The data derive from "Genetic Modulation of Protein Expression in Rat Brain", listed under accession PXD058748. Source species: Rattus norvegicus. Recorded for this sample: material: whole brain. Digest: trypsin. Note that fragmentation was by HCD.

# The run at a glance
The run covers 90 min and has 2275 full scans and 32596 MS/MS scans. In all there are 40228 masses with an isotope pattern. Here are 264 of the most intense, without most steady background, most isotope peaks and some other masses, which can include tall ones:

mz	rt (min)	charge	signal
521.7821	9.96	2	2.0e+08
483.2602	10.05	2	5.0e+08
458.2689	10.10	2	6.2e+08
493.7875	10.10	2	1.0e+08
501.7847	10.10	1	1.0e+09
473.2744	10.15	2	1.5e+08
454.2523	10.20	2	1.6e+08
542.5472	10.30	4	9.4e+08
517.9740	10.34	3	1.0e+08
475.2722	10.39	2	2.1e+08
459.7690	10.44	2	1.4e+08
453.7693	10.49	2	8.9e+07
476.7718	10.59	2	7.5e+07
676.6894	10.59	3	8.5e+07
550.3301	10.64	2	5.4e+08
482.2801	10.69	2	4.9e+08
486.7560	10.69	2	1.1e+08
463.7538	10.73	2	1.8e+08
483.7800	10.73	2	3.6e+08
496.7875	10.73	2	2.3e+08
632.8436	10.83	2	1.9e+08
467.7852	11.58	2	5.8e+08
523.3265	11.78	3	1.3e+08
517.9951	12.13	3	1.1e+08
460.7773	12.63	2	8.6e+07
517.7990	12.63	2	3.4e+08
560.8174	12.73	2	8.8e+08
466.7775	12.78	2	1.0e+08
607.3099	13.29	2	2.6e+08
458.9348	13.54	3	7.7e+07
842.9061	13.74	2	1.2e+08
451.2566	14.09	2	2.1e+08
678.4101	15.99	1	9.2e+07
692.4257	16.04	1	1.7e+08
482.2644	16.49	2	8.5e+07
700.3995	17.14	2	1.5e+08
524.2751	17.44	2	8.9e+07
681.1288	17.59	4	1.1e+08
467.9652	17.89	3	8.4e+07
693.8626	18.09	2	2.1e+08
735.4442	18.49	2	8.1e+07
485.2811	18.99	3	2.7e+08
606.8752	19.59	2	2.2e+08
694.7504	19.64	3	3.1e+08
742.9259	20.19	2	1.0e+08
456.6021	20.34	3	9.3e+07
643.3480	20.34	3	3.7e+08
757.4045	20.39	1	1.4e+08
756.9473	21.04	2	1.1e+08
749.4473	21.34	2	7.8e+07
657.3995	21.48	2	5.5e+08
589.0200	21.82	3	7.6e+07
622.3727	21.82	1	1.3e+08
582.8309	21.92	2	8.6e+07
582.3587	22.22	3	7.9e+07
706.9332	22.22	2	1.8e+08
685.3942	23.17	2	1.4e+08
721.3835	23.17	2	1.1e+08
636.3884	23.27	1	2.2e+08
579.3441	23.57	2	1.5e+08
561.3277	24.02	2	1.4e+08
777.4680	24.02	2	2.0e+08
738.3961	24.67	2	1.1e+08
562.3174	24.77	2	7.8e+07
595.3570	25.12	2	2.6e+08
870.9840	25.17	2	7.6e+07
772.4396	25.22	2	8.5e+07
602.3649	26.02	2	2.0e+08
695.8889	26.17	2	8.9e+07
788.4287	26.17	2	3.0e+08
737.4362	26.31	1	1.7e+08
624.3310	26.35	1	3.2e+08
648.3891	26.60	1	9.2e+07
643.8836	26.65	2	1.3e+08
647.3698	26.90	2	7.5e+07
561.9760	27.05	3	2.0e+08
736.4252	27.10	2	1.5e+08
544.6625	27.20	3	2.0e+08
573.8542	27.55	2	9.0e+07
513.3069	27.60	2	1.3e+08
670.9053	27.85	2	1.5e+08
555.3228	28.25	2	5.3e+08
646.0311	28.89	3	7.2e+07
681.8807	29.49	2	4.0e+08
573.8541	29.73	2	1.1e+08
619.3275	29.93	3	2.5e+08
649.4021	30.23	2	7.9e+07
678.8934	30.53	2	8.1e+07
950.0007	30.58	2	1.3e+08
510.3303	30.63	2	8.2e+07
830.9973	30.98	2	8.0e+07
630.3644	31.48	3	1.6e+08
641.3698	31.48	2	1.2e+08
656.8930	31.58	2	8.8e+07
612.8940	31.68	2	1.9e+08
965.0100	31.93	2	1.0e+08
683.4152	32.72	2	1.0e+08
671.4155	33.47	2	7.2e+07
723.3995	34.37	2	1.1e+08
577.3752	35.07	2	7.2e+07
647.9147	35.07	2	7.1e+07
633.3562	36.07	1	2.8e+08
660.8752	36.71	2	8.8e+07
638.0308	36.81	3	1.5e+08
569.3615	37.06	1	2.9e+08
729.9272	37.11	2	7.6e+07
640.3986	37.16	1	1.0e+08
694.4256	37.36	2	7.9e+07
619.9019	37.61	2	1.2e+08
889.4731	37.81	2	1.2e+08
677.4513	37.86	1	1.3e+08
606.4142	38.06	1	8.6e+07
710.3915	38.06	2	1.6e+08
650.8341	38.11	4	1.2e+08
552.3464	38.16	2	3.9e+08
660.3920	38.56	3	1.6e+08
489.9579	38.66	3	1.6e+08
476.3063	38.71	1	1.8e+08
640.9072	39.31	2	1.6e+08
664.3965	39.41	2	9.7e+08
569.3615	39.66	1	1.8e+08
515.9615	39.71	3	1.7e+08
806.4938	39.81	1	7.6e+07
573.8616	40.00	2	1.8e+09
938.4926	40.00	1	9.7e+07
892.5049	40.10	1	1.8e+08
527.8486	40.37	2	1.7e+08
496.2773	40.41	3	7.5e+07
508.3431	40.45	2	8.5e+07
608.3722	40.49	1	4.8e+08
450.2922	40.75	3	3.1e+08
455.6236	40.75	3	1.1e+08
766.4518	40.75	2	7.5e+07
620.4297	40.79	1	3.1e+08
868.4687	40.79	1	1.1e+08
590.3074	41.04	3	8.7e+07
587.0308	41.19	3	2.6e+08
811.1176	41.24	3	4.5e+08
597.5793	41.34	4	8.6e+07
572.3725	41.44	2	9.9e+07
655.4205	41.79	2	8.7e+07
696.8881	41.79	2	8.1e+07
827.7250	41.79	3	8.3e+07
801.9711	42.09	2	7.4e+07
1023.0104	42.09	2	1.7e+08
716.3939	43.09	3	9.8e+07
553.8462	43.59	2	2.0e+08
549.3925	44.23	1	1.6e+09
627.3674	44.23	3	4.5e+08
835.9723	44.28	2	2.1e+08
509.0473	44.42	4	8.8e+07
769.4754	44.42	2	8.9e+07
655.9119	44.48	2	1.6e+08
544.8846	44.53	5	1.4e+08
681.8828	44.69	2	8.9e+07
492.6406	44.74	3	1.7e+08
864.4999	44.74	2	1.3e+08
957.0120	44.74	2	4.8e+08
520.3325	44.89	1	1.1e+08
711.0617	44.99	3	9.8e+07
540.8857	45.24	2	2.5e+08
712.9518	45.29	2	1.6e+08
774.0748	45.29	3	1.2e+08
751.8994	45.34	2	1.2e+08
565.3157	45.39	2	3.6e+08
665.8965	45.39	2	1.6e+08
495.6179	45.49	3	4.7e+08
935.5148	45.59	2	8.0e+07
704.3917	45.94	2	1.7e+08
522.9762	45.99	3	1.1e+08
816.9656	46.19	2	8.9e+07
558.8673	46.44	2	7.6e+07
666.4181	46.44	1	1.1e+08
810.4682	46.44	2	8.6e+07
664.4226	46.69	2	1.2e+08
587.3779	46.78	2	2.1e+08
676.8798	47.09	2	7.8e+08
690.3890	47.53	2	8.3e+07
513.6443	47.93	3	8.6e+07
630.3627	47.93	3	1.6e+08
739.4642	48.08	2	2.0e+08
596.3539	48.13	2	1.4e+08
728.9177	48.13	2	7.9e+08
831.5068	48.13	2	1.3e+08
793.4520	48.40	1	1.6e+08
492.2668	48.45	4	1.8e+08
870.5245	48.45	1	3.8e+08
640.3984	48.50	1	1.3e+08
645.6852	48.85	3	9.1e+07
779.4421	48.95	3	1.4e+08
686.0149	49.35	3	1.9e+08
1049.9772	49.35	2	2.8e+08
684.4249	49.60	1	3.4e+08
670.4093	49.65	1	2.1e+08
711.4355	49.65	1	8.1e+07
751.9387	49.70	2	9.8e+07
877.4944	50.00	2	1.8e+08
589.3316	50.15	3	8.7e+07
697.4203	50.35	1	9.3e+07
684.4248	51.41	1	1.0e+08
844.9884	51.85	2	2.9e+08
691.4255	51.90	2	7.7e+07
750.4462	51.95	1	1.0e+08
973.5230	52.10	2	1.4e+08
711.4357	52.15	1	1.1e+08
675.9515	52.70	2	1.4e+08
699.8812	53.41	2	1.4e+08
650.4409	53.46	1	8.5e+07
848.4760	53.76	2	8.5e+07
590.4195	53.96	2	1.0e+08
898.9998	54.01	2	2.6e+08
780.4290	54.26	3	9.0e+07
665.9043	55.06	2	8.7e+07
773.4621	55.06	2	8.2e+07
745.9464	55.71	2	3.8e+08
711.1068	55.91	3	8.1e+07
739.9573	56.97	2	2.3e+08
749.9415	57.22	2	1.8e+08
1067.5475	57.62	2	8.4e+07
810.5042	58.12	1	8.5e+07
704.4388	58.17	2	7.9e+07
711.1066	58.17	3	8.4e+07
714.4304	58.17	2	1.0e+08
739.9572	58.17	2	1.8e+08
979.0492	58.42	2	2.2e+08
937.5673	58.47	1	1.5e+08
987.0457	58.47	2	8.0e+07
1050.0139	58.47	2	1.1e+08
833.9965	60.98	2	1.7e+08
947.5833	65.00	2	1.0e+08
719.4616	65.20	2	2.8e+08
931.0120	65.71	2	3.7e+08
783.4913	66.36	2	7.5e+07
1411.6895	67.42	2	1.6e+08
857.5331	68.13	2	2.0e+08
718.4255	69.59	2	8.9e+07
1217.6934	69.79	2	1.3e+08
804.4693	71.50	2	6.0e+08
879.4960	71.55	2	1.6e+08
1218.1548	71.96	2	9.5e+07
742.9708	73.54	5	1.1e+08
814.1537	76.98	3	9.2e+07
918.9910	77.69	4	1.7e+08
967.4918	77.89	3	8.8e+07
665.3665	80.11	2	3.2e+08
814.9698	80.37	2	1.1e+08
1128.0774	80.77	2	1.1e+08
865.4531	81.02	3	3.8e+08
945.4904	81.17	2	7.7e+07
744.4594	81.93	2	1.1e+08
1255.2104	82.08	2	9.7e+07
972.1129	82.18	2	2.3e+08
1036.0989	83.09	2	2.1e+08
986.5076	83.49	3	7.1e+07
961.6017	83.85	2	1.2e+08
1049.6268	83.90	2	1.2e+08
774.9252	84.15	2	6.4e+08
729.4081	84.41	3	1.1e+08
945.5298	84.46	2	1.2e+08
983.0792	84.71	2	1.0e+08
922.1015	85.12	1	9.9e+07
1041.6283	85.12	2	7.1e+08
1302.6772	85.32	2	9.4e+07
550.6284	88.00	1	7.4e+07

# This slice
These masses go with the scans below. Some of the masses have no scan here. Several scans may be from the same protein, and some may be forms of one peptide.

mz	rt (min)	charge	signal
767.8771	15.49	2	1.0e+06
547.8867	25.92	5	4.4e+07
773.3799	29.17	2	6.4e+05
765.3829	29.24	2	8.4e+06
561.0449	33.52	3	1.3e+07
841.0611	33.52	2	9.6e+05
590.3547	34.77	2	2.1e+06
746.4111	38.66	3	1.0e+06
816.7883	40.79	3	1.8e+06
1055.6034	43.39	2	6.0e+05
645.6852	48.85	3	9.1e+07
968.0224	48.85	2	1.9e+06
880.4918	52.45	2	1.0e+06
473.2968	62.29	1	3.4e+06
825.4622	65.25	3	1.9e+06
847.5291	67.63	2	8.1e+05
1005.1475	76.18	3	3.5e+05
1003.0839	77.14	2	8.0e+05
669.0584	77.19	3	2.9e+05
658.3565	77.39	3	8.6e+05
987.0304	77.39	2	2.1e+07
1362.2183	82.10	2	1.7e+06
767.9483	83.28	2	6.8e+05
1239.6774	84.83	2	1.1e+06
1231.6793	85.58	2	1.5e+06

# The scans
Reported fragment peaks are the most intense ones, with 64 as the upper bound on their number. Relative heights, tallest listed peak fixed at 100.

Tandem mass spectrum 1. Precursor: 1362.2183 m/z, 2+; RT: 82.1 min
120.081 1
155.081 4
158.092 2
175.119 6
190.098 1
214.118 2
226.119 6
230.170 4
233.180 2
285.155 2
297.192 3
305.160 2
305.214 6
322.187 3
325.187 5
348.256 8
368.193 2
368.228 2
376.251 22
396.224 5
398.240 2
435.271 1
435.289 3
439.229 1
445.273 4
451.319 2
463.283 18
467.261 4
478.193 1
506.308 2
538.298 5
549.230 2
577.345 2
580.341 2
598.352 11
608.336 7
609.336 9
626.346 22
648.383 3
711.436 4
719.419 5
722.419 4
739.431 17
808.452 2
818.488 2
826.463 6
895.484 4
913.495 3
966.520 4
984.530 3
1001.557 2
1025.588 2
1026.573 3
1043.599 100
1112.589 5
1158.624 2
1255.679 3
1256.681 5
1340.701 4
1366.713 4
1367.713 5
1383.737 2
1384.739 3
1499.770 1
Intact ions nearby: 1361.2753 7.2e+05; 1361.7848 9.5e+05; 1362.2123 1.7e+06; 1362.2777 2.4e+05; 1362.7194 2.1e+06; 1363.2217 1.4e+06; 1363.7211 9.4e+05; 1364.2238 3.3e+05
Ions assigned: y1 +R at 175.119, y2 +F at 322.187, y3 +I at 435.271, y4 +A at 506.308, y5 +A at 577.345, y6 +A at 648.383, y7 +A at 719.419, y8 +V at 818.488, y11 +PGA at 1043.599, y12 +D at 1158.624, y13 +P at 1255.679, y14 +Q at 1383.737, b1 +(tmtpro)-A at 376.251, b2 +S at 463.283, b3 +Y at 626.346, b4 +I at 739.431, b5 +S at 826.463, b6 +S at 913.495, b7 +A at 984.530, b8 +Q at 1112.589, b10 +LD at 1340.701, y1-NH3 at 158.092, y2-NH3 at 305.160, y11-NH3 at 1026.573, y14-NH3 at 1366.713, b2-H2O at 445.273, b3-H2O at 608.336, b5-H2O at 808.452, b6-H2O at 895.484, b7-H2O at 966.520, a1 at 348.256, a2 at 435.289, a3 at 598.352, a4 at 711.436, PG internal at 155.081, AAA internal at 214.118, QP internal at 226.119, AAAA internal at 285.155, PGAV internal at 325.187, PGAVA internal at 396.224, PGAVAA internal at 467.261, immonium F at 120.081, tag ion at 305.214, y13 M+1 at 1256.681, y14-NH3 M+1 at 1367.713, y14 M+1 at 1384.739
Proposed sequence: (tmtpro)-ASYISSAQLDQPDPGAVAAAAIFR
Assignment confidence: 99%
Source protein: Triokinase/FMN cyclase (Tkfc, Q4KLZ6)

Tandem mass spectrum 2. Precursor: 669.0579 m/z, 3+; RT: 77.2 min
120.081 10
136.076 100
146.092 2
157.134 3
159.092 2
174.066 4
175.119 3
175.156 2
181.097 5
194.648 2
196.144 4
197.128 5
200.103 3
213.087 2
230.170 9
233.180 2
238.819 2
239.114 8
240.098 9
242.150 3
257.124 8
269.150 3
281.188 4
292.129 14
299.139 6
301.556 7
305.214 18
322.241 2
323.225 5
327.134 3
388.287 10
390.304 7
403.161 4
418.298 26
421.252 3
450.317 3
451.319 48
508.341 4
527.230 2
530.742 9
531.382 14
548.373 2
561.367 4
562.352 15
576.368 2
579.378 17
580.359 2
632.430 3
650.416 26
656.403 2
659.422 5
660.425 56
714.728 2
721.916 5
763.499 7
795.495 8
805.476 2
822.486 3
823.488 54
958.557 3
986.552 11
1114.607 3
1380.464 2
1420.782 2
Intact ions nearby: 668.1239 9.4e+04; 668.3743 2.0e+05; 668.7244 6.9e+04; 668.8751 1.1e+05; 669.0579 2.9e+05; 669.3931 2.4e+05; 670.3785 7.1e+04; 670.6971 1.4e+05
Ions assigned: y1 +K(tmtpro) at 451.319, y2 +Q at 579.378, y3 +A at 650.416, y4 +L at 763.499, b1 +(tmtpro)-L at 418.298, b2 +I at 531.382, b3 +E at 660.425, b4 +Y at 823.488, b5 +Y at 986.552, b6 +Q at 1114.607, y2-H2O at 561.367, y2-NH3 at 562.352, b4-H2O at 805.476, a1 at 390.304, a3 at 632.430, a4 at 795.495, a5 at 958.557, AQ internal at 200.103, QL internal at 242.150, QQ internal at 257.124, YQ internal at 292.129, YY-CO internal at 299.139, YY internal at 327.134, immonium Y at 136.076, tag ion at 305.214
Proposed sequence: (tmtpro)-LIEYYQQLAQK(tmtpro)
Assignment confidence: 99%
Source protein: Dynactin subunit 4 (Dctn4, Q9QUR2)

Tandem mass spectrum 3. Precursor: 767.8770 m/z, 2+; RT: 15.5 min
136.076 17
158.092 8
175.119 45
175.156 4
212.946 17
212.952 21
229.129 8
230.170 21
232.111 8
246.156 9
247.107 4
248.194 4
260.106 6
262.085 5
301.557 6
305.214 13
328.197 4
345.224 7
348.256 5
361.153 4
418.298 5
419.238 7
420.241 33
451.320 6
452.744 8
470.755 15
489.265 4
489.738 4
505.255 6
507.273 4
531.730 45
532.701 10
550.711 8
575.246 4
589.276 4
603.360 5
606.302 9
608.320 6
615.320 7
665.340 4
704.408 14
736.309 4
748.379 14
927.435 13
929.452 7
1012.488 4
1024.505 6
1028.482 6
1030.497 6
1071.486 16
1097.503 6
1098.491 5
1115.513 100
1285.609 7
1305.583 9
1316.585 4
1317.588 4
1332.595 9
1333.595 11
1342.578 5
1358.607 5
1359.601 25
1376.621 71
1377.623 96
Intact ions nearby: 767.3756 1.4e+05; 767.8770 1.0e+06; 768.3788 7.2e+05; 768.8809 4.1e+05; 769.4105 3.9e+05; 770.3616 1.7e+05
Ions assigned: y1 +R at 175.119, y2 +A at 246.156, y3 +V at 345.224, y4 +C(cam) at 505.255, y5 +T at 606.302, y8 +GTY at 927.435, y9 +T at 1028.482, y10 +S at 1115.513, b1 +(tmtpro)-D at 420.241, b2 +S at 507.273, b3 +T at 608.320, b4 +G at 665.340, b6 +TY at 929.452, b7 +T at 1030.497, y1-NH3 at 158.092, y2-NH3 at 229.129, y3-NH3 at 328.197, y5-NH3 at 589.276, y10-H2O at 1097.503, y10-NH3 at 1098.491, b2-H2O at 489.265, b5-H2O at 748.379, b7-H2O at 1012.488, TC(cam)V internal at 361.153, immonium Y at 136.076, tag ion at 305.214
Proposed sequence: (tmtpro)-DSTGTYTC(cam)VAR
Assignment confidence: 99%
Source protein: Neuronal cell adhesion molecule (Nrcam, P97686)

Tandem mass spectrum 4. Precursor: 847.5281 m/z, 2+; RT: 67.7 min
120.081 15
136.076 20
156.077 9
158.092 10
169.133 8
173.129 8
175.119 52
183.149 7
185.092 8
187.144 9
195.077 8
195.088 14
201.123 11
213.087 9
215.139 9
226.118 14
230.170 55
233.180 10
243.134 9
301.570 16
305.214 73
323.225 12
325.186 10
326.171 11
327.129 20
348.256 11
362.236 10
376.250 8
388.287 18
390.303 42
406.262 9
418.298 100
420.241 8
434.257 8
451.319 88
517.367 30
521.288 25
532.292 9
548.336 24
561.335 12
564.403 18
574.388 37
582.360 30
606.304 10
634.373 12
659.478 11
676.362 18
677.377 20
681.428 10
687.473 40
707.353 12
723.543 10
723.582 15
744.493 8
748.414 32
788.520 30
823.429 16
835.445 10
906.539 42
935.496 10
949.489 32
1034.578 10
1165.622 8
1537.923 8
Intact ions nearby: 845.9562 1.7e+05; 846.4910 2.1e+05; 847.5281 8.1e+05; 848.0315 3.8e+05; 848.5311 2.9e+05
Ions assigned: y1 +K(tmtpro) at 451.319, y2 +M at 582.360, y3 +V at 681.428, y5 +PQ at 906.539, b1 +(tmtpro)-L at 418.298, b2 +V at 517.367, b3 +G at 574.388, b4 +I at 687.473, b5 +T at 788.520, a1 at 390.303, a4 at 659.478, PQV internal at 325.186, tag ion at 305.214
Proposed sequence: (tmtpro)-LVGITPQVMK(tmtpro)
Assignment confidence: 99%
Source protein: VPS8 subunit of CORVET complex (Vps8, A0A8I5XWN5)

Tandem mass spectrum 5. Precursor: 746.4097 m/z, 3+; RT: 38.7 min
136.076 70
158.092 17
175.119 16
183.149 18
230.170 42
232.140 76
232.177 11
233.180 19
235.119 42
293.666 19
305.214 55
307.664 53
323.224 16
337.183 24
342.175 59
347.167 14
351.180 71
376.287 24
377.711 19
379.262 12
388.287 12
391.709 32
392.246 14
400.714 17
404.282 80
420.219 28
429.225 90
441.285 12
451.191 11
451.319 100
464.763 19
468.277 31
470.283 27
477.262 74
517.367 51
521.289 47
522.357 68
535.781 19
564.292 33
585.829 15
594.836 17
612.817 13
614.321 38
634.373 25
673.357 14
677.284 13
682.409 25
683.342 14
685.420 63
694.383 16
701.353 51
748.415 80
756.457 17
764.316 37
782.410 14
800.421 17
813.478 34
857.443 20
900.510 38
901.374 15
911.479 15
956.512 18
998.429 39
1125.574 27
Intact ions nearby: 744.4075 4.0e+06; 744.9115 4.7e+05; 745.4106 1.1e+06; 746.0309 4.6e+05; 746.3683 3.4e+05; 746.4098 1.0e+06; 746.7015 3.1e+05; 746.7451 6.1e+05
Ions assigned: y1 +K(tmtpro) at 451.319, y2 +A at 522.357, y3 +Y at 685.420, y4 +A at 756.457, y5 +G at 813.478, y6 +S at 900.510, b2 +(tmtpro)-GD at 477.262, b3 +H at 614.321, b3 2+ at 307.664, b4 +S at 701.353, b4 2+ at 351.180, b5 +V at 800.421, b5 2+ at 400.714, b6 +G at 857.443, b6 2+ at 429.225, b7 +V at 956.512, b8 2+ +N at 535.781, b9 2+ +G at 564.292, b10 2+ +P at 612.817, b4-H2O at 683.342, b4-H2O 2+ at 342.175, b5-H2O at 782.410, b5-H2O 2+ at 391.709, b6-H2O 2+ at 420.219, a4 at 673.357, immonium Y at 136.076, tag ion at 305.214
Proposed sequence: (tmtpro)-GDHSVGVNGPLSGAYAK(tmtpro)
Assignment confidence: 99%
Source protein: Inositol 1,4,5-trisphosphate-gated calcium channel ITPR2 (Itpr2, P29995)

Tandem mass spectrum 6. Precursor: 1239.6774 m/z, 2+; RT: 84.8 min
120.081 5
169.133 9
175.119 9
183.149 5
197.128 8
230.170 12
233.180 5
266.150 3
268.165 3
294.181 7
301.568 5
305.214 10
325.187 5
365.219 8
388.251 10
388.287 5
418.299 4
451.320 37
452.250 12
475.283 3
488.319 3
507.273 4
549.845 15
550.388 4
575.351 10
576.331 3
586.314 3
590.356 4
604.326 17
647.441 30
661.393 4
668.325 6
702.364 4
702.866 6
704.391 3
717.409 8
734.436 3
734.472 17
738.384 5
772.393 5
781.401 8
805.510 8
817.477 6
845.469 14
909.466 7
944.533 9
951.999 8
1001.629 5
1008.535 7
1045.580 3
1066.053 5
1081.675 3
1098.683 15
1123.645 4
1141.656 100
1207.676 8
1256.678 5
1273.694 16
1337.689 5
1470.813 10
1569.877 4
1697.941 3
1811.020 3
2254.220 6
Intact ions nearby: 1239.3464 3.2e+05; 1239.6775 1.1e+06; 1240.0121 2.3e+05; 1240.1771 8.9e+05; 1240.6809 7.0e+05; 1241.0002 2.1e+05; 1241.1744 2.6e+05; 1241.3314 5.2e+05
Ions assigned: y1 +R at 175.119, y4 +SLL at 488.319, y5 +S at 575.351, y6 +E at 704.391, y7 +L at 817.477, y10 +PVQ at 1141.656, y11 +D at 1256.678, y13 +TL at 1470.813, y14 +V at 1569.877, y15 +Q at 1697.941, y16 +L at 1811.020, b1 +(tmtpro)-M(ox) at 452.250, b3 +SE at 668.325, b4 +L at 781.401, b5 +Q at 909.466, b6 +V at 1008.535, b9 +TLD at 1337.689, y10-H2O at 1123.645, b2-CH4SO at 475.283, b3-CH4SO at 604.326, b4-CH4SO at 717.409, b5-CH4SO at 845.469, b6-CH4SO at 944.533, b7-CH4SO at 1045.580, b9-CH4SO at 1273.694, precursor-CH4SO 2+ at 1207.676, PVQ internal at 325.187, tag ion at 305.214
Proposed sequence: (tmtpro)-M(ox)SELQVTLDPVQLESSLLR
Assignment confidence: 99%
Source protein: Microtubule-actin cross-linking factor 1 (Macf1, D3ZHV2)

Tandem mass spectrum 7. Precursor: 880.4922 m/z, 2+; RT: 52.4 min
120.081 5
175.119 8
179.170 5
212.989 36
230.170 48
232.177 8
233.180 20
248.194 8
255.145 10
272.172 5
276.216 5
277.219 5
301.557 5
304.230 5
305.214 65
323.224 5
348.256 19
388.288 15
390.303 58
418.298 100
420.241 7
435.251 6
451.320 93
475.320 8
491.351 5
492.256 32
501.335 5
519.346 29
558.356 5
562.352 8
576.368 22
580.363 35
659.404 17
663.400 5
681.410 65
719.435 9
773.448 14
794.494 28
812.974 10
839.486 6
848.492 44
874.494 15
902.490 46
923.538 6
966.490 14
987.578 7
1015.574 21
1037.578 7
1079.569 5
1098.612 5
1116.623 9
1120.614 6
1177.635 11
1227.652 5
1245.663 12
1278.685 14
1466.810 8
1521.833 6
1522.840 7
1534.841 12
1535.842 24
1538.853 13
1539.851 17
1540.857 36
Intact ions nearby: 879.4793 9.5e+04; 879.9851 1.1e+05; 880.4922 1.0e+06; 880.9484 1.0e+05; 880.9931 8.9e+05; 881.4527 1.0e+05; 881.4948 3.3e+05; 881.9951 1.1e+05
Ions assigned: y1 +K(tmtpro) at 451.320, y2 +E at 580.363, y3 +T at 681.410, y4 +I at 794.494, y5 +E at 923.538, y6 +N at 1037.578, b1 +(tmtpro)-L at 418.298, b2 +T at 519.346, b3 +G at 576.368, b6 +M(ox)NE at 966.490, b7 +I at 1079.569, y2-H2O at 562.352, y3-H2O at 663.400, y7-CH4SO at 1120.614, y8-CH4SO at 1177.635, y9-CH4SO at 1278.685, b2-H2O at 501.335, b3-H2O at 558.356, b4-CH4SO at 659.404, b5-CH4SO at 773.448, b6-CH4SO at 902.490, b7-CH4SO at 1015.574, b8-CH4SO at 1116.623, b9-CH4SO at 1245.663, a1 at 390.303, a2 at 491.351, precursor-CH4SO 2+ at 848.492, tag ion at 305.214
Proposed sequence: (tmtpro)-LTGM(ox)NEITEK(tmtpro)
Assignment confidence: 99%
Source protein: AP-3 complex subunit beta (Ap3b2, A0ABK0LE23)

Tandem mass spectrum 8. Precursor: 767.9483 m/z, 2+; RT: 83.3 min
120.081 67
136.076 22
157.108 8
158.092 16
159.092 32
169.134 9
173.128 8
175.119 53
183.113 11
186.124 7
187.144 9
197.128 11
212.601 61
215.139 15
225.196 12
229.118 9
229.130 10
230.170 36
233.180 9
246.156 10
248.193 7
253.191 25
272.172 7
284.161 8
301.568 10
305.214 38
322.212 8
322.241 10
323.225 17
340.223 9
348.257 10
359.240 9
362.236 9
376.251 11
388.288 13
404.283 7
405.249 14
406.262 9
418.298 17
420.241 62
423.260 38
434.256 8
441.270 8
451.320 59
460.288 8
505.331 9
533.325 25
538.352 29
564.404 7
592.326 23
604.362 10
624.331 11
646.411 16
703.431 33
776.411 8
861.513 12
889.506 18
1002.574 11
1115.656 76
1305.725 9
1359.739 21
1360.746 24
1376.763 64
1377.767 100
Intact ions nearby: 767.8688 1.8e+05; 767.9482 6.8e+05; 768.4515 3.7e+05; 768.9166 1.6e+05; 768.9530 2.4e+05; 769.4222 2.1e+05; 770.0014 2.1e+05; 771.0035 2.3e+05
Ions assigned: y1 +R at 175.119, y2 +A at 246.156, y3 +L at 359.240, y4 +T at 460.288, y9 at 1002.574, y10 +L at 1115.656, b1 +(tmtpro)-D at 420.241, b2 +L at 533.325, b3 +L at 646.411, b4 +G at 703.431, b5 +W at 889.506, y1-H2O at 157.108, y1-NH3 at 158.092, y2-NH3 at 229.130, a2 at 505.331, a5 at 861.513, immonium W at 159.092, tag ion at 305.214
Proposed sequence: (tmtpro)-DLLGWVSTLAR
Assignment confidence: 99%
Source protein: Microtubule-actin cross-linking factor 1 (Macf1, D3ZHV2)

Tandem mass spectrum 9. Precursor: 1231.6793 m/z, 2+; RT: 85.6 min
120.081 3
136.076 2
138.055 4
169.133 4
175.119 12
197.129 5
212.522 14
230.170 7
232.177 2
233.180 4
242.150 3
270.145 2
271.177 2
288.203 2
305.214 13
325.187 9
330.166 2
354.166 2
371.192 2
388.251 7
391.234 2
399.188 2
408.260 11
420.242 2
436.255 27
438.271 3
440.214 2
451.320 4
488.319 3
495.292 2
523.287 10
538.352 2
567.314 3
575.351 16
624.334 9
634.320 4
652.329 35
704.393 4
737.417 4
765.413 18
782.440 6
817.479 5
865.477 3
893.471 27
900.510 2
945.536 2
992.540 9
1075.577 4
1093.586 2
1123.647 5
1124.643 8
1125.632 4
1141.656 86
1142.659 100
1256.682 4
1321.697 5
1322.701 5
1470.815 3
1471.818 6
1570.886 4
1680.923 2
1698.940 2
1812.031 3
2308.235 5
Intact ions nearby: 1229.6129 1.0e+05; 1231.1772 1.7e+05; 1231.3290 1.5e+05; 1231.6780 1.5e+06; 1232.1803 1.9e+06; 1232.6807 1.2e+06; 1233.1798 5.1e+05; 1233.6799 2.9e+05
Compared with scan 6, this peptide measures about 16.00 Da lighter. Shared peaks include scan 6's y1, y4, y5, y6, y7, y10, y11 and y13. Moved by the same mass: scan 6's b1 to 436.255, b3 to 652.329, b4 to 765.413, b5 to 893.471, b6 to 992.540.
Ions assigned: y1 +R at 175.119, y2 +L at 288.203, y4 +SL at 488.319, y5 +S at 575.351, y6 +E at 704.393, y7 +L at 817.479, y8 +Q at 945.536, y10 +PV at 1141.656, y11 +D at 1256.682, y13 +TL at 1470.815, b1 +(tmtpro)-M at 436.255, b2 +S at 523.287, b3 +E at 652.329, b4 +L at 765.413, b5 +Q at 893.471, b6 +V at 992.540, b7 +T at 1093.586, b9 +LD at 1321.697, y2-NH3 at 271.177, y10-H2O at 1123.647, y15-NH3 at 1680.923, b3-H2O at 634.320, b7-H2O at 1075.577, a1 at 408.260, a2 at 495.292, a3 at 624.334, a4 at 737.417, a5 at 865.477, PV-CO internal at 169.133, PV internal at 197.129, LQ internal at 242.150, PVQ internal at 325.187, SEL internal at 330.166, ELQ internal at 371.192, PVQL internal at 438.271, DPVQ internal at 440.214, PVQLE internal at 567.314, tag ion at 305.214, y10 M+1 at 1142.659, b9 M+1 at 1322.701
Proposed sequence: (tmtpro)-MSELQVTLDPVQLESSLLR
Assignment confidence: 99%
Source protein: Microtubule-actin cross-linking factor 1 (Macf1, D3ZHV2)

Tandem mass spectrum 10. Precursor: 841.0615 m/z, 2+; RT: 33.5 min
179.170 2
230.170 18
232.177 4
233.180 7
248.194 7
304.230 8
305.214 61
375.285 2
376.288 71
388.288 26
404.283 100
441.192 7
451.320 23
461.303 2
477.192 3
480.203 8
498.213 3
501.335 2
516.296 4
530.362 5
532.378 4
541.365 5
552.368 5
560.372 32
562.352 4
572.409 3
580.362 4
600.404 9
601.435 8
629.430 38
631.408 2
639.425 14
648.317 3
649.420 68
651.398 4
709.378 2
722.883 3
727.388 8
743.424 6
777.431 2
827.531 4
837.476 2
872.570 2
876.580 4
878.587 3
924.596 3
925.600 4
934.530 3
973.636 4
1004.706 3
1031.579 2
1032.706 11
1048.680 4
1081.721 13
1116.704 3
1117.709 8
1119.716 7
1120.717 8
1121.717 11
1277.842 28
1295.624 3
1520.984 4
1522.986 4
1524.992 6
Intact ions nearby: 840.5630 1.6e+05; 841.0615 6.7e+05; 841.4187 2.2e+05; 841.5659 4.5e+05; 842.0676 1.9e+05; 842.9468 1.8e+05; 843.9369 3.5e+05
Ions assigned: y1 +K(tmtpro) at 451.320, y2 +T at 552.368, y3 +P at 649.420, y4 +K(tmtpro) at 1081.721, y4 2+ at 541.365, y6 +PV at 1277.842, y6 2+ at 639.425, b1 +(tmtpro)-V at 404.283, b2 +P at 501.335, b3 +V at 600.404, b4 +K(tmtpro) at 1032.706, y3-H2O at 631.408, a1 at 376.288, a3 at 572.409, a4 at 1004.706, K(tmtpro)P internal at 530.362, VK(tmtpro) internal at 532.378, PVK(tmtpro) internal at 629.430, PVK(tmtpro)PT internal at 827.531, tag ion at 305.214
Proposed sequence: (tmtpro)-VPVK(tmtpro)PTK(tmtpro)
Assignment confidence: 98%
Source protein: Unconventional myosin-Va (Myo5a, Q9QYF3)

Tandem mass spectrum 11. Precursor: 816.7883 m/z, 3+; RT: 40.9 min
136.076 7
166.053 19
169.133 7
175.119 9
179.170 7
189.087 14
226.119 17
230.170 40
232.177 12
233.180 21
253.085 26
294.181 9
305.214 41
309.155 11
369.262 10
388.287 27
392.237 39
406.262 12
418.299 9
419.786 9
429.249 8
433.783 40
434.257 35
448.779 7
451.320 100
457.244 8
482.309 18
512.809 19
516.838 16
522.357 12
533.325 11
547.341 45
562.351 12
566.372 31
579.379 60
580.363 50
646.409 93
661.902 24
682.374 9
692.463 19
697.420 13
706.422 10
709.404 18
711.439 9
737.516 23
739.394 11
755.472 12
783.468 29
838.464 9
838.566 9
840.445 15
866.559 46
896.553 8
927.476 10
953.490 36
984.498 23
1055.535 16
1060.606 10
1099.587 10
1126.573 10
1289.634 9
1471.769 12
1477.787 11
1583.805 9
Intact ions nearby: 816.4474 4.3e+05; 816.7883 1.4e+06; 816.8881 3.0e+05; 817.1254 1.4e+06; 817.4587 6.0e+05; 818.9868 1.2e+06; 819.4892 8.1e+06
Ions assigned: y1 +K(tmtpro) at 451.320, y2 +E at 580.363, y3 +E at 709.404, y4 +M at 840.445, y5 +S at 927.476, y6 +G at 984.498, y7 +A at 1055.535, y8 +A at 1126.573, y9 +Y at 1289.634, b1 +(tmtpro)-K(tmtpro) at 737.516, b1 2+ at 369.262, b2 +E at 866.559, b2 2+ at 433.783, b3 2+ +P at 482.309, b6 2+ +PVY at 661.902, b7 2+ +A at 697.420, y2-H2O at 562.351, a2 at 838.566, PPV internal at 294.181, PPVY internal at 457.244, immonium Y at 136.076, tag ion at 305.214
Proposed sequence: (tmtpro)-K(tmtpro)EPPVYAAGSMEEK(tmtpro)
Assignment confidence: 99%
Source protein: Zinc finger protein 512 (Zfp512, A0A8I6A0X6)

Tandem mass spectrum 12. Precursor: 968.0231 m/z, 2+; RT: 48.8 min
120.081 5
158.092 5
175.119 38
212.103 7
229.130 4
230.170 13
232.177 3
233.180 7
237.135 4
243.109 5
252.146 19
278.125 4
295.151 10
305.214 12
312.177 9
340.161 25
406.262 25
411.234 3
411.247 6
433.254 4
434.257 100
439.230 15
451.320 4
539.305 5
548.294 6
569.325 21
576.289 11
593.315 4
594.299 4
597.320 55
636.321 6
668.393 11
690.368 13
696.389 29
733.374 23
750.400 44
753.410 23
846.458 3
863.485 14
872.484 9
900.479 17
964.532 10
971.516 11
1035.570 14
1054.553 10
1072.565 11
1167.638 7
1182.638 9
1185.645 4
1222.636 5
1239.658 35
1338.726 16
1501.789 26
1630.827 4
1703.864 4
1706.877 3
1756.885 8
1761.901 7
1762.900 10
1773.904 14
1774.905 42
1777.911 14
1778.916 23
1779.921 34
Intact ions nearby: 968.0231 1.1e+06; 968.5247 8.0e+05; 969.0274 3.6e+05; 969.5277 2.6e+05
Ions assigned: y1 +R at 175.119, y2 +H at 312.177, y3 +V at 411.247, y4 +Q at 539.305, y6 +PN at 750.400, y7 +L at 863.485, y8 +T at 964.532, y9 +A at 1035.570, y10 +F at 1182.638, y11 +G at 1239.658, y12 +V at 1338.726, y13 +Y at 1501.789, b1 +(tmtpro)-E at 434.257, b2 +Y at 597.320, b3 +V at 696.389, b4 +G at 753.410, b5 +F at 900.479, b6 +A at 971.516, b7 +T at 1072.565, b8 +L at 1185.645, y1-NH3 at 158.092, y2-NH3 at 295.151, y5-NH3 at 636.321, y6-NH3 at 733.374, y7-NH3 at 846.458, y11-NH3 at 1222.636, b7-H2O at 1054.553, b8-H2O at 1167.638, a1 at 406.262, a2 at 569.325, a3 at 668.393, a5 at 872.484, PN internal at 212.103, VH internal at 237.135, NQ internal at 243.109, PNQ internal at 340.161, PNQV internal at 439.230, PNQVH internal at 576.289, immonium F at 120.081, tag ion at 305.214
Proposed sequence: (tmtpro)-EYVGFATLPNQVHR
Assignment confidence: 99%
Source protein: Septin-4 (Septin4, A0A096MJN4)

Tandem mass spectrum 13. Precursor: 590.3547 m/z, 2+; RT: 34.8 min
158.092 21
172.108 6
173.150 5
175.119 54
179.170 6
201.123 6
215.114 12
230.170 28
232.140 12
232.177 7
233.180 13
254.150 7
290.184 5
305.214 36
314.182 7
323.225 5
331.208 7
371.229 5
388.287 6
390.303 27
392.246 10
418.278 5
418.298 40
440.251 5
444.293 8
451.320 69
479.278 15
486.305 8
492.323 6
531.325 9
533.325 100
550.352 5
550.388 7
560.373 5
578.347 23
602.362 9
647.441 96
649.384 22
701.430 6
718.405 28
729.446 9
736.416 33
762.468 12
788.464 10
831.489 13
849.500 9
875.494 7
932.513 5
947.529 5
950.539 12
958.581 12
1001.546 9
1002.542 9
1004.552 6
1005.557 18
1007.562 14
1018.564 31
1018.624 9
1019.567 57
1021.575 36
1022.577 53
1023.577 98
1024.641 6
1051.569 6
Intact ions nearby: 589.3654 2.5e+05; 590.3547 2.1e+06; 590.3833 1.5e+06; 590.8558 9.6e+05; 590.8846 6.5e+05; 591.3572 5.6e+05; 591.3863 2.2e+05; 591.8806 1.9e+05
Ions assigned: y1 +R at 175.119, y2 +G at 232.140, y3 +V at 331.208, y4 +L at 444.293, y5 +S at 531.325, y6 +A at 602.362, y7 +V at 701.430, y8 +S at 788.464, b1 +(tmtpro)-S at 392.246, b2 +S at 479.278, b3 +V at 578.347, b4 +A at 649.384, b5 +S at 736.416, b6 +L at 849.500, y1-NH3 at 158.092, y2-NH3 at 215.114, y3-NH3 at 314.182, b5-H2O at 718.405, b6-H2O at 831.489, a3 at 550.352, VASL internal at 371.229, tag ion at 305.214
Proposed sequence: (tmtpro)-SSVASLVGR
Assignment confidence: 99%
Source protein: Microtubule-actin cross-linking factor 1 (Macf1, D3ZHV2)

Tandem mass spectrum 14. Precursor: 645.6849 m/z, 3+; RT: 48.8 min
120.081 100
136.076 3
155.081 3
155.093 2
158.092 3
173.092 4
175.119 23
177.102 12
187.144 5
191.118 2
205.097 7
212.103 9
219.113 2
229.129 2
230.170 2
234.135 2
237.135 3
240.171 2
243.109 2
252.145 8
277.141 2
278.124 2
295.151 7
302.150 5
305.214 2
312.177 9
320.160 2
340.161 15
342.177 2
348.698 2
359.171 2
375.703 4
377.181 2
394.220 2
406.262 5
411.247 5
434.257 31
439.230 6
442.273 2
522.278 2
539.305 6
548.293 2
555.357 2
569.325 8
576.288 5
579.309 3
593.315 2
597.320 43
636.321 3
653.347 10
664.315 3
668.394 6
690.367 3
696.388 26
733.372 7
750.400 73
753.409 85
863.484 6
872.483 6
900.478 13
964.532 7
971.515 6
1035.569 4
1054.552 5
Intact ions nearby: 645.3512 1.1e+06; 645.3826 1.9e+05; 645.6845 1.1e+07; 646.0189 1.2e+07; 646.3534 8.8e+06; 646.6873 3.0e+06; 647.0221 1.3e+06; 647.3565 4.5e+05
Same neutral mass as scan 12, in a different charge state and at about the same time. Recurring here: scan 12's y1, y2, y3, y4, y6, y7, y8 and y9.
Ions assigned: y1 +R at 175.119, y2 +H at 312.177, y3 +V at 411.247, y4 +Q at 539.305, y5 +N at 653.347, y6 +P at 750.400, y6 2+ at 375.703, y7 +L at 863.484, y8 +T at 964.532, y9 +A at 1035.569, b1 +(tmtpro)-E at 434.257, b2 +Y at 597.320, b3 +V at 696.388, b4 +G at 753.409, b5 +F at 900.478, b6 +A at 971.515, y1-NH3 at 158.092, y2-NH3 at 295.151, y3-NH3 at 394.220, y4-NH3 at 522.278, y5-NH3 at 636.321, y6-NH3 at 733.372, b2-H2O at 579.309, b7-H2O at 1054.552, a1 at 406.262, a2 at 569.325, a3 at 668.394, a5 at 872.483, AT-H2O internal at 155.081, AT internal at 173.092, GF-CO internal at 177.102, FA-CO internal at 191.118, GF internal at 205.097, PN internal at 212.103, FA internal at 219.113, VH internal at 237.135, NQ internal at 243.109, YVG internal at 320.160, PNQ internal at 340.161, NQV internal at 342.177, GFAT internal at 377.181, PNQV internal at 439.230, PNQVH internal at 576.288, immonium F at 120.081, immonium Y at 136.076, tag ion at 305.214
Proposed sequence: (tmtpro)-EYVGFATLPNQVHR
Assignment confidence: 99%
Source protein: Septin-4 (Septin4, A0A096MJN4)

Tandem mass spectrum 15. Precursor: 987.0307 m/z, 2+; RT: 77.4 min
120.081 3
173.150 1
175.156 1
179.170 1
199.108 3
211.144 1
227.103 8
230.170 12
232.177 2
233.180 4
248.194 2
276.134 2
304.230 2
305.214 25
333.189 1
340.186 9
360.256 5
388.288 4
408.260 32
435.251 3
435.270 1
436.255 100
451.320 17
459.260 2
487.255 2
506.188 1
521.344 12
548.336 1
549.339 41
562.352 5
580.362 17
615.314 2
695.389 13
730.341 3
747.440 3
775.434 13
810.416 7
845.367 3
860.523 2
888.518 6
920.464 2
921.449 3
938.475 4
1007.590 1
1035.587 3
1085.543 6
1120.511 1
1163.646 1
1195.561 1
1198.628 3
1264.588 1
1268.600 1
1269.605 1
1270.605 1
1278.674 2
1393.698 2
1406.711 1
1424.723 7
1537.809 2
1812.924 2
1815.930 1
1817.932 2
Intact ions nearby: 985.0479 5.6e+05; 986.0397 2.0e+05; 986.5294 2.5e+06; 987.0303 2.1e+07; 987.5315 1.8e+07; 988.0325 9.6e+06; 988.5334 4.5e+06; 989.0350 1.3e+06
Ions assigned: y1 +K(tmtpro) at 451.320, y2 +E at 580.362, y3 +D at 695.389, y4 +D at 810.416, y5 +Q at 938.475, y6 +F at 1085.543, y7 +L at 1198.628, y9 +PE at 1424.723, y10 +L at 1537.809, b1 +(tmtpro)-M at 436.255, b2 +L at 549.339, b4 +PE at 775.434, b5 +L at 888.518, b6 +F at 1035.587, b7 +Q at 1163.646, b8 +D at 1278.674, b9 +D at 1393.698, y2-H2O at 562.352, y5-H2O at 920.464, y5-NH3 at 921.449, y9-H2O at 1406.711, a1 at 408.260, a2 at 521.344, a4 at 747.440, a5 at 860.523, a6 at 1007.590, PE-CO internal at 199.108, LP internal at 211.144, PE internal at 227.103, FQ internal at 276.134, LPE internal at 340.186, PELF internal at 487.255, FQDD internal at 506.188, PELFQ internal at 615.314, PELFQD internal at 730.341, immonium F at 120.081, tag ion at 305.214
Proposed sequence: (tmtpro)-MLPELFQDDEK(tmtpro)
Assignment confidence: 99%
Source protein: Unconventional myosin-Va (Myo5a, Q9QYF3)

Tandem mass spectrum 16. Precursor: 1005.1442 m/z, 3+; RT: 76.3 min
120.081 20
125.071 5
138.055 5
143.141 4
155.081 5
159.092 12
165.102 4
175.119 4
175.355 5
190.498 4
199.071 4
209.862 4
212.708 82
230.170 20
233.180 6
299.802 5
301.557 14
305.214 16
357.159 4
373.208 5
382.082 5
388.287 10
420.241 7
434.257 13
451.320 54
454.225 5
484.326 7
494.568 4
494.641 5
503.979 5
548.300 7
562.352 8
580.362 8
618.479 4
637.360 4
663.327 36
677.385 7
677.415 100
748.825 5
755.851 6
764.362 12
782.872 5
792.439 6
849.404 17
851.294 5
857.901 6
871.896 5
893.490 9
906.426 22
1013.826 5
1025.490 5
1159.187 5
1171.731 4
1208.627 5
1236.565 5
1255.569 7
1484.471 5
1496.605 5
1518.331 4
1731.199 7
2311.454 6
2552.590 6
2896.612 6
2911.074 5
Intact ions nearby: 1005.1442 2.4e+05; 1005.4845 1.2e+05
Ions assigned: y1 +K(tmtpro) at 451.320, y2 +E at 580.362, y3 +P at 677.415, y4 +D at 792.439, y5 +T at 893.490, y8 +SEV at 1208.627, b1 +(tmtpro)-E at 434.257, b2 +N at 548.300, b3 +D at 663.327, b4 +W at 849.404, b5 +G at 906.426, y2-H2O at 562.352, b8-H2O at 1236.565, immonium F at 120.081, immonium W at 159.092, tag ion at 305.214
Proposed sequence: (tmtpro)-ENDWGFSNFM(ox)AWSEVTDPEK(tmtpro)
Assignment confidence: 99%
Source protein: Ubiquitin carboxyl-terminal hydrolase 7 (Usp7, Q4VSI4)

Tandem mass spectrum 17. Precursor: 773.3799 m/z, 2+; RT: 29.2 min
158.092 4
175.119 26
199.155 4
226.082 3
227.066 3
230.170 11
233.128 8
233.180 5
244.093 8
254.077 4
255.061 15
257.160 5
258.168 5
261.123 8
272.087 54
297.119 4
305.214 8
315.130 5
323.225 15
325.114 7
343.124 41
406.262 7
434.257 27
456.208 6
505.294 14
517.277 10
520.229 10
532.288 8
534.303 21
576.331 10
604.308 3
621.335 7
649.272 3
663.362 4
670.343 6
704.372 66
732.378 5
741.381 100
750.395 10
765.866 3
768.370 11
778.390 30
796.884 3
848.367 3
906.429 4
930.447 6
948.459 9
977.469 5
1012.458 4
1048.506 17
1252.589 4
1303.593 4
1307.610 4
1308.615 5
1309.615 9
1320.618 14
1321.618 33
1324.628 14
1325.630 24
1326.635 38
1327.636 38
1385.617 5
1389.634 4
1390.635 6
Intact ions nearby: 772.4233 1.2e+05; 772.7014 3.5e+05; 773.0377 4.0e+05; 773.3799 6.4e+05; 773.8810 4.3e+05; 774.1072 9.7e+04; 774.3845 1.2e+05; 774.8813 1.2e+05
Ions assigned: y1 +R at 175.119, y4 +PYV at 534.303, y5 +S at 621.335, y6 +M(ox) at 768.370, b1 +(tmtpro)-E at 434.257, b2 +A at 505.294, b3 +A at 576.331, b4 +S at 663.362, b5 +D at 778.390, b7 +M(ox)S at 1012.458, y1-NH3 at 158.092, y2-NH3 at 257.160, y4-NH3 at 517.277, y5-NH3 at 604.308, y6-CH4SO at 704.372, y8-CH4SO at 906.429, y9-CH4SO at 977.469, y10-CH4SO at 1048.506, b7-CH4SO at 948.459, a1 at 406.262, a5 at 750.395, precursor-CH4SO 2+ at 741.381, tag ion at 305.214
Proposed sequence: (tmtpro)-EAASDM(ox)SPYVR
Assignment confidence: 99%
Source protein: AP-3 complex subunit beta (Ap3b2, A0ABK0LE23)

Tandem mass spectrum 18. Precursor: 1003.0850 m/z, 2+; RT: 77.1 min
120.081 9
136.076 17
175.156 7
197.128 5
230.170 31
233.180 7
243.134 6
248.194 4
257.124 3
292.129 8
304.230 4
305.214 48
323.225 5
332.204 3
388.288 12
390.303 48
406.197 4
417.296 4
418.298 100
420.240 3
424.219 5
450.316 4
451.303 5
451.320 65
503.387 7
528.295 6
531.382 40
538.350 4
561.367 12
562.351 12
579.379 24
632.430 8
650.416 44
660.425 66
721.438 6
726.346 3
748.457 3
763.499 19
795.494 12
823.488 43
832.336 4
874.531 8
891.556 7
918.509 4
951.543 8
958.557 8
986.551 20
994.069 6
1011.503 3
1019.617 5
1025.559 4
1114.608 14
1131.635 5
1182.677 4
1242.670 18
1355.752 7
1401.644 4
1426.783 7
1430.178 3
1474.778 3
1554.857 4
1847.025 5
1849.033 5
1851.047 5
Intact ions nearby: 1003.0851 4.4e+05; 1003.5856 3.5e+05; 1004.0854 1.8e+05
Same neutral mass as scan 2, at another charge and at about the same time. The peaks in common include scan 2's b3, b4, b5, b6, y1, y2, y3 and y4.
Ions assigned: y1 +K(tmtpro) at 451.320, y2 +Q at 579.379, y3 +A at 650.416, y4 +L at 763.499, y5 +Q at 891.556, y6 +Q at 1019.617, y7 +Y at 1182.677, y9 +EY at 1474.778, b1 +(tmtpro)-L at 418.298, b2 +I at 531.382, b3 +E at 660.425, b4 +Y at 823.488, b5 +Y at 986.551, b6 +Q at 1114.608, b7 +Q at 1242.670, b8 +L at 1355.752, b9 +A at 1426.783, b10 +Q at 1554.857, y2-H2O at 561.367, y2-NH3 at 562.351, y5-NH3 at 874.531, a1 at 390.303, a2 at 503.387, a3 at 632.430, a4 at 795.494, a5 at 958.557, IE internal at 243.134, QQ internal at 257.124, YQ internal at 292.129, IEY internal at 406.197, immonium Y at 136.076, tag ion at 305.214
Proposed sequence: (tmtpro)-LIEYYQQLAQK(tmtpro)
Assignment confidence: 99%
Source protein: Dynactin subunit 4 (Dctn4, Q9QUR2)

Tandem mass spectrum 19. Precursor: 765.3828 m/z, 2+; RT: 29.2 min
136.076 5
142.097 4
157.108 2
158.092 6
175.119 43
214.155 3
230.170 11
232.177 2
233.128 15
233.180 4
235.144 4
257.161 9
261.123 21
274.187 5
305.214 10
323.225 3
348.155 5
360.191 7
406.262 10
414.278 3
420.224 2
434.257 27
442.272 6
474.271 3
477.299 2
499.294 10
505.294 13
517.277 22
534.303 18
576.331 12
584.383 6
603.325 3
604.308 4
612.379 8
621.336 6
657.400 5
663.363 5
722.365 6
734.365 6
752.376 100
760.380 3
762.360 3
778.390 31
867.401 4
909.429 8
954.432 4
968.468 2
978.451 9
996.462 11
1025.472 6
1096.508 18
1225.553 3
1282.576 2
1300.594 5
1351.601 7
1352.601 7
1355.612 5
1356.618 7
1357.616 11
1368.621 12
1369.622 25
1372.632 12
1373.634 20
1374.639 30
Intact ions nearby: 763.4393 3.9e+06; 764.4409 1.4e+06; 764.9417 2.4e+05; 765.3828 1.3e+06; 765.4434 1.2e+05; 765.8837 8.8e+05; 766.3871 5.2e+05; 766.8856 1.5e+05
Relative to scan 17, this peptide measures about 15.99 Da lighter. Recurring here: scan 17's b1, b2, b3, b4, b5, y1, y4 and y5. Moved by the same mass: that scan's b7 to 996.462, y6 to 752.376.
Ions assigned: y1 +R at 175.119, y2 +V at 274.187, y4 +PY at 534.303, y5 +S at 621.336, y6 +M at 752.376, y7 +D at 867.401, y8 +S at 954.432, y9 +A at 1025.472, y10 +A at 1096.508, b1 +(tmtpro)-E at 434.257, b2 +A at 505.294, b3 +A at 576.331, b4 +S at 663.363, b5 +D at 778.390, b6 +M at 909.429, b7 +S at 996.462, y1-H2O at 157.108, y1-NH3 at 158.092, y2-NH3 at 257.161, y3-NH3 at 420.224, y4-NH3 at 517.277, y5-H2O at 603.325, y5-NH3 at 604.308, y6-H2O at 734.365, b5-H2O at 760.380, b7-H2O at 978.451, a1 at 406.262, a2 at 477.299, a7 at 968.468, PY-CO internal at 233.128, PY internal at 261.123, SPY internal at 348.155, PYV internal at 360.191, immonium Y at 136.076, tag ion at 305.214
Proposed sequence: (tmtpro)-EAASDMSPYVR
Assignment confidence: 99%
Source protein: AP-3 complex subunit beta (Ap3b2, A0ABK0LE23)

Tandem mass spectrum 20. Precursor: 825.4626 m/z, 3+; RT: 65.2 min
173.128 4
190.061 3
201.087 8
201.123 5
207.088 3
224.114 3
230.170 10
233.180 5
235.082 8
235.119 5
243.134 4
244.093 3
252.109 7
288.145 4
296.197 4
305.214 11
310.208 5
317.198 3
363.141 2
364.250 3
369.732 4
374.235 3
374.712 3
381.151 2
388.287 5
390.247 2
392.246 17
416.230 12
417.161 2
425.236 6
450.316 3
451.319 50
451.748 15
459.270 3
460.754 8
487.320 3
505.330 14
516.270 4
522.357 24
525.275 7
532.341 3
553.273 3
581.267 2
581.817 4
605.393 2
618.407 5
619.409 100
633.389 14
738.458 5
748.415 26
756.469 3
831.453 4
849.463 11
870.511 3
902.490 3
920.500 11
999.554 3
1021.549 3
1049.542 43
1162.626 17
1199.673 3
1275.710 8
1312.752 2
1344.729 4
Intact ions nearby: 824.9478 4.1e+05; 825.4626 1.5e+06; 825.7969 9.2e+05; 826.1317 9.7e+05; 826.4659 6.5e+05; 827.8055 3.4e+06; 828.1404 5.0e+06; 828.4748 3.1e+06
Ions assigned: y1 +K(tmtpro) at 451.319, y2 +A at 522.357, y3 +P at 619.409, y3 2+ at 310.208, y4 +H at 756.469, y5 +N at 870.511, y6 +E at 999.554, y8 +SL at 1199.673, y9 +L at 1312.752, b1 +(tmtpro)-S at 392.246, b2 +L at 505.330, b3 +Q at 633.389, b4 +D at 748.415, b5 +T at 849.463, b6 +A at 920.500, b7 +E at 1049.542, b8 +L at 1162.626, b9 +L at 1275.710, y4-H2O at 738.458, b2-H2O at 487.320, b5-H2O at 831.453, b6-H2O at 902.490, b10-H2O at 1344.729, a1 at 364.250, a3 at 605.393, a7 at 1021.549, LS-CO internal at 173.128, AE internal at 201.087, LS internal at 201.123, NH-CO internal at 224.114, HP internal at 235.119, EL internal at 243.134, QD internal at 244.093, NH internal at 252.109, ENH-H2O internal at 363.141, ENH internal at 381.151, DTAE internal at 417.161, tag ion at 305.214
Proposed sequence: (tmtpro)-SLQDTAELLSLENHPAK(tmtpro)
Assignment confidence: 99%
Source protein: Microtubule-actin cross-linking factor 1 (Macf1, D3ZHV2)

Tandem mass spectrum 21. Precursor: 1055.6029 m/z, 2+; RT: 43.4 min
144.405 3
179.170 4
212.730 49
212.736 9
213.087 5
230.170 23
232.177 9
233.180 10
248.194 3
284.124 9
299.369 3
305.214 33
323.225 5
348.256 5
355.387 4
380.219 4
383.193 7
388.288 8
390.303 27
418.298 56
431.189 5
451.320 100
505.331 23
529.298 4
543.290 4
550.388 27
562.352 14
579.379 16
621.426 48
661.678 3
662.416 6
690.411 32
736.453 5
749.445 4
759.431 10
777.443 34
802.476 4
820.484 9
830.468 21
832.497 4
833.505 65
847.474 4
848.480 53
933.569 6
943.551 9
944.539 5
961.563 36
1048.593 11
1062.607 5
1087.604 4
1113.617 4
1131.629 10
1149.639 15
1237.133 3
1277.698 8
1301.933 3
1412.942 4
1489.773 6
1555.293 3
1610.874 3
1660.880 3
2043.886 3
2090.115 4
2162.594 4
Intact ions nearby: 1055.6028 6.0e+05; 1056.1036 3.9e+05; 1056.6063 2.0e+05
Ions assigned: y1 +K(tmtpro) at 451.320, y2 +V at 550.388, y3 +A at 621.426, y4 +D at 736.453, y5 +P at 833.505, y7 +TQ at 1062.607, b1 +(tmtpro)-L at 418.298, b2 +S at 505.331, b3 +G at 562.352, b4 +Q at 690.411, b5 +S at 777.443, b6 +A at 848.480, b7 +I at 961.563, b8 +S at 1048.593, b9 +T at 1149.639, b10 +Q at 1277.698, b12 +PD at 1489.773, b5-H2O at 759.431, b6-H2O at 830.468, b7-H2O at 943.551, b7-NH3 at 944.539, b9-H2O at 1131.629, a1 at 390.303, a4 at 662.416, a5 at 749.445, a6 at 820.484, a7 at 933.569, PD internal at 213.087, PDA internal at 284.124, PDAV internal at 383.193, tag ion at 305.214
Proposed sequence: (tmtpro)-LSGQSAISTQPDAVK(tmtpro)
Assignment confidence: 99%
Source protein: Microtubule-actin cross-linking factor 1 (Macf1, D3ZHV2)

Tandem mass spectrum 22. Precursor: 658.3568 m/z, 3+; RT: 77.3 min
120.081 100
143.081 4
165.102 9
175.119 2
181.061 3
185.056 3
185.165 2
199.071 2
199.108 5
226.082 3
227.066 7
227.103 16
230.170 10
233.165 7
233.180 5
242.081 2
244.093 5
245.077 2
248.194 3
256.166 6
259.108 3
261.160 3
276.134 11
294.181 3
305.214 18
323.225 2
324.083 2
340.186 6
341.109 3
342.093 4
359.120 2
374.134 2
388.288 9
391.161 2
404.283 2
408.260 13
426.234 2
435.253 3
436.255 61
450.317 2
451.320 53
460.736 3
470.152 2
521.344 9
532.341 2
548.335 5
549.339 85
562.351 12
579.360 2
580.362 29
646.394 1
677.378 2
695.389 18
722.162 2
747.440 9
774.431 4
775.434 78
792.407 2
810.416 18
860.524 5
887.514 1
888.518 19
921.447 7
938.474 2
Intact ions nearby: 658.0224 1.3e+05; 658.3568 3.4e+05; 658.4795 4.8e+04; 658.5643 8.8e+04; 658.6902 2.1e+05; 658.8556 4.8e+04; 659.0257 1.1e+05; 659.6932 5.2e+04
Same neutral mass as scan 15, at another charge and at about the same time. Shared peaks include that scan's b2, b4, b5, y1, y2, y3, y4 and y5.
Ions assigned: y1 +K(tmtpro) at 451.320, y2 +E at 580.362, y3 +D at 695.389, y4 +D at 810.416, y5 +Q at 938.474, b1 +(tmtpro)-M at 436.255, b2 +L at 549.339, b3 +P at 646.394, b4 +E at 775.434, b5 +L at 888.518, y2-H2O at 562.351, y3-H2O at 677.378, y4-H2O at 792.407, y5-NH3 at 921.447, y5-H2O 2+ at 460.736, a1 at 408.260, a2 at 521.344, a4 at 747.440, a5 at 860.524, PE-CO internal at 199.108, DE-H2O internal at 227.066, PE internal at 227.103, LF-CO internal at 233.165, QD internal at 244.093, DE internal at 245.077, LF internal at 261.160, FQ internal at 276.134, LPE internal at 340.186, QDD internal at 359.120, FQD internal at 391.161, immonium F at 120.081, tag ion at 305.214
Proposed sequence: (tmtpro)-MLPELFQDDEK(tmtpro)
Assignment confidence: 99%
Source protein: Unconventional myosin-Va (Myo5a, Q9QYF3)

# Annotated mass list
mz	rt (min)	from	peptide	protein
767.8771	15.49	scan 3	(tmtpro)-DSTGTYTC(cam)VAR	Nrcam
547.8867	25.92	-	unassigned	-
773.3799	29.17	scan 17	(tmtpro)-EAASDM(ox)SPYVR	Ap3b2
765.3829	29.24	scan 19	(tmtpro)-EAASDMSPYVR	Ap3b2
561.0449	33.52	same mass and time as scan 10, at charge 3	(tmtpro)-VPVK(tmtpro)PTK(tmtpro)	Myo5a
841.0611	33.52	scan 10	(tmtpro)-VPVK(tmtpro)PTK(tmtpro)	Myo5a
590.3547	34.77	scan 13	(tmtpro)-SSVASLVGR	Macf1
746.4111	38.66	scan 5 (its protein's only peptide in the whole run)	(tmtpro)-GDHSVGVNGPLSGAYAK(tmtpro)	Itpr2 (rests on one peptide)
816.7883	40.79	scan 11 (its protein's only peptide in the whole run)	(tmtpro)-K(tmtpro)EPPVYAAGSMEEK(tmtpro)	Zfp512 (rests on one peptide)
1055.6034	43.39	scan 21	(tmtpro)-LSGQSAISTQPDAVK(tmtpro)	Macf1
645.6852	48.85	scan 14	(tmtpro)-EYVGFATLPNQVHR	Septin4
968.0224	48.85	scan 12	(tmtpro)-EYVGFATLPNQVHR	Septin4
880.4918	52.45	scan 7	(tmtpro)-LTGM(ox)NEITEK(tmtpro)	Ap3b2
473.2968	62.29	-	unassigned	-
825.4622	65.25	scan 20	(tmtpro)-SLQDTAELLSLENHPAK(tmtpro)	Macf1
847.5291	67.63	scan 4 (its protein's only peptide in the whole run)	(tmtpro)-LVGITPQVMK(tmtpro)	Vps8 (rests on one peptide)
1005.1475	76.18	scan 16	(tmtpro)-ENDWGFSNFM(ox)AWSEVTDPEK(tmtpro)	Usp7
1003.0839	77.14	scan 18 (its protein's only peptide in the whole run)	(tmtpro)-LIEYYQQLAQK(tmtpro)	Dctn4 (rests on one peptide)
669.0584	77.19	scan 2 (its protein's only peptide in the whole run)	(tmtpro)-LIEYYQQLAQK(tmtpro)	Dctn4 (rests on one peptide)
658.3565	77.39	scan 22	(tmtpro)-MLPELFQDDEK(tmtpro)	Myo5a
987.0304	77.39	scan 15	(tmtpro)-MLPELFQDDEK(tmtpro)	Myo5a
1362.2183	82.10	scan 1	(tmtpro)-ASYISSAQLDQPDPGAVAAAAIFR	Tkfc
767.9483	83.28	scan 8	(tmtpro)-DLLGWVSTLAR	Macf1
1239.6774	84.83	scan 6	(tmtpro)-M(ox)SELQVTLDPVQLESSLLR	Macf1
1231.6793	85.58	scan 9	(tmtpro)-MSELQVTLDPVQLESSLLR	Macf1

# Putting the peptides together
- Scans 6, 8, 9, 13, 20 and 21: 5 peptides of Microtubule-actin cross-linking factor 1 (Macf1, D3ZHV2). These scans cover residues 738-754, 843-851, 1433-1443, 2644-2658 and 2864-2882 of its 5430 residues.
- Scans 7, 17 and 19: 2 peptides of AP-3 complex subunit beta (Ap3b2, A0ABK0LE23). These scans cover residues 195-205 and 1032-1041 of its 1125 residues.
- Scans 10, 15 and 22: 2 peptides of Unconventional myosin-Va (Myo5a, Q9QYF3). These scans cover residues 587-597 and 615-621 of its 1828 residues.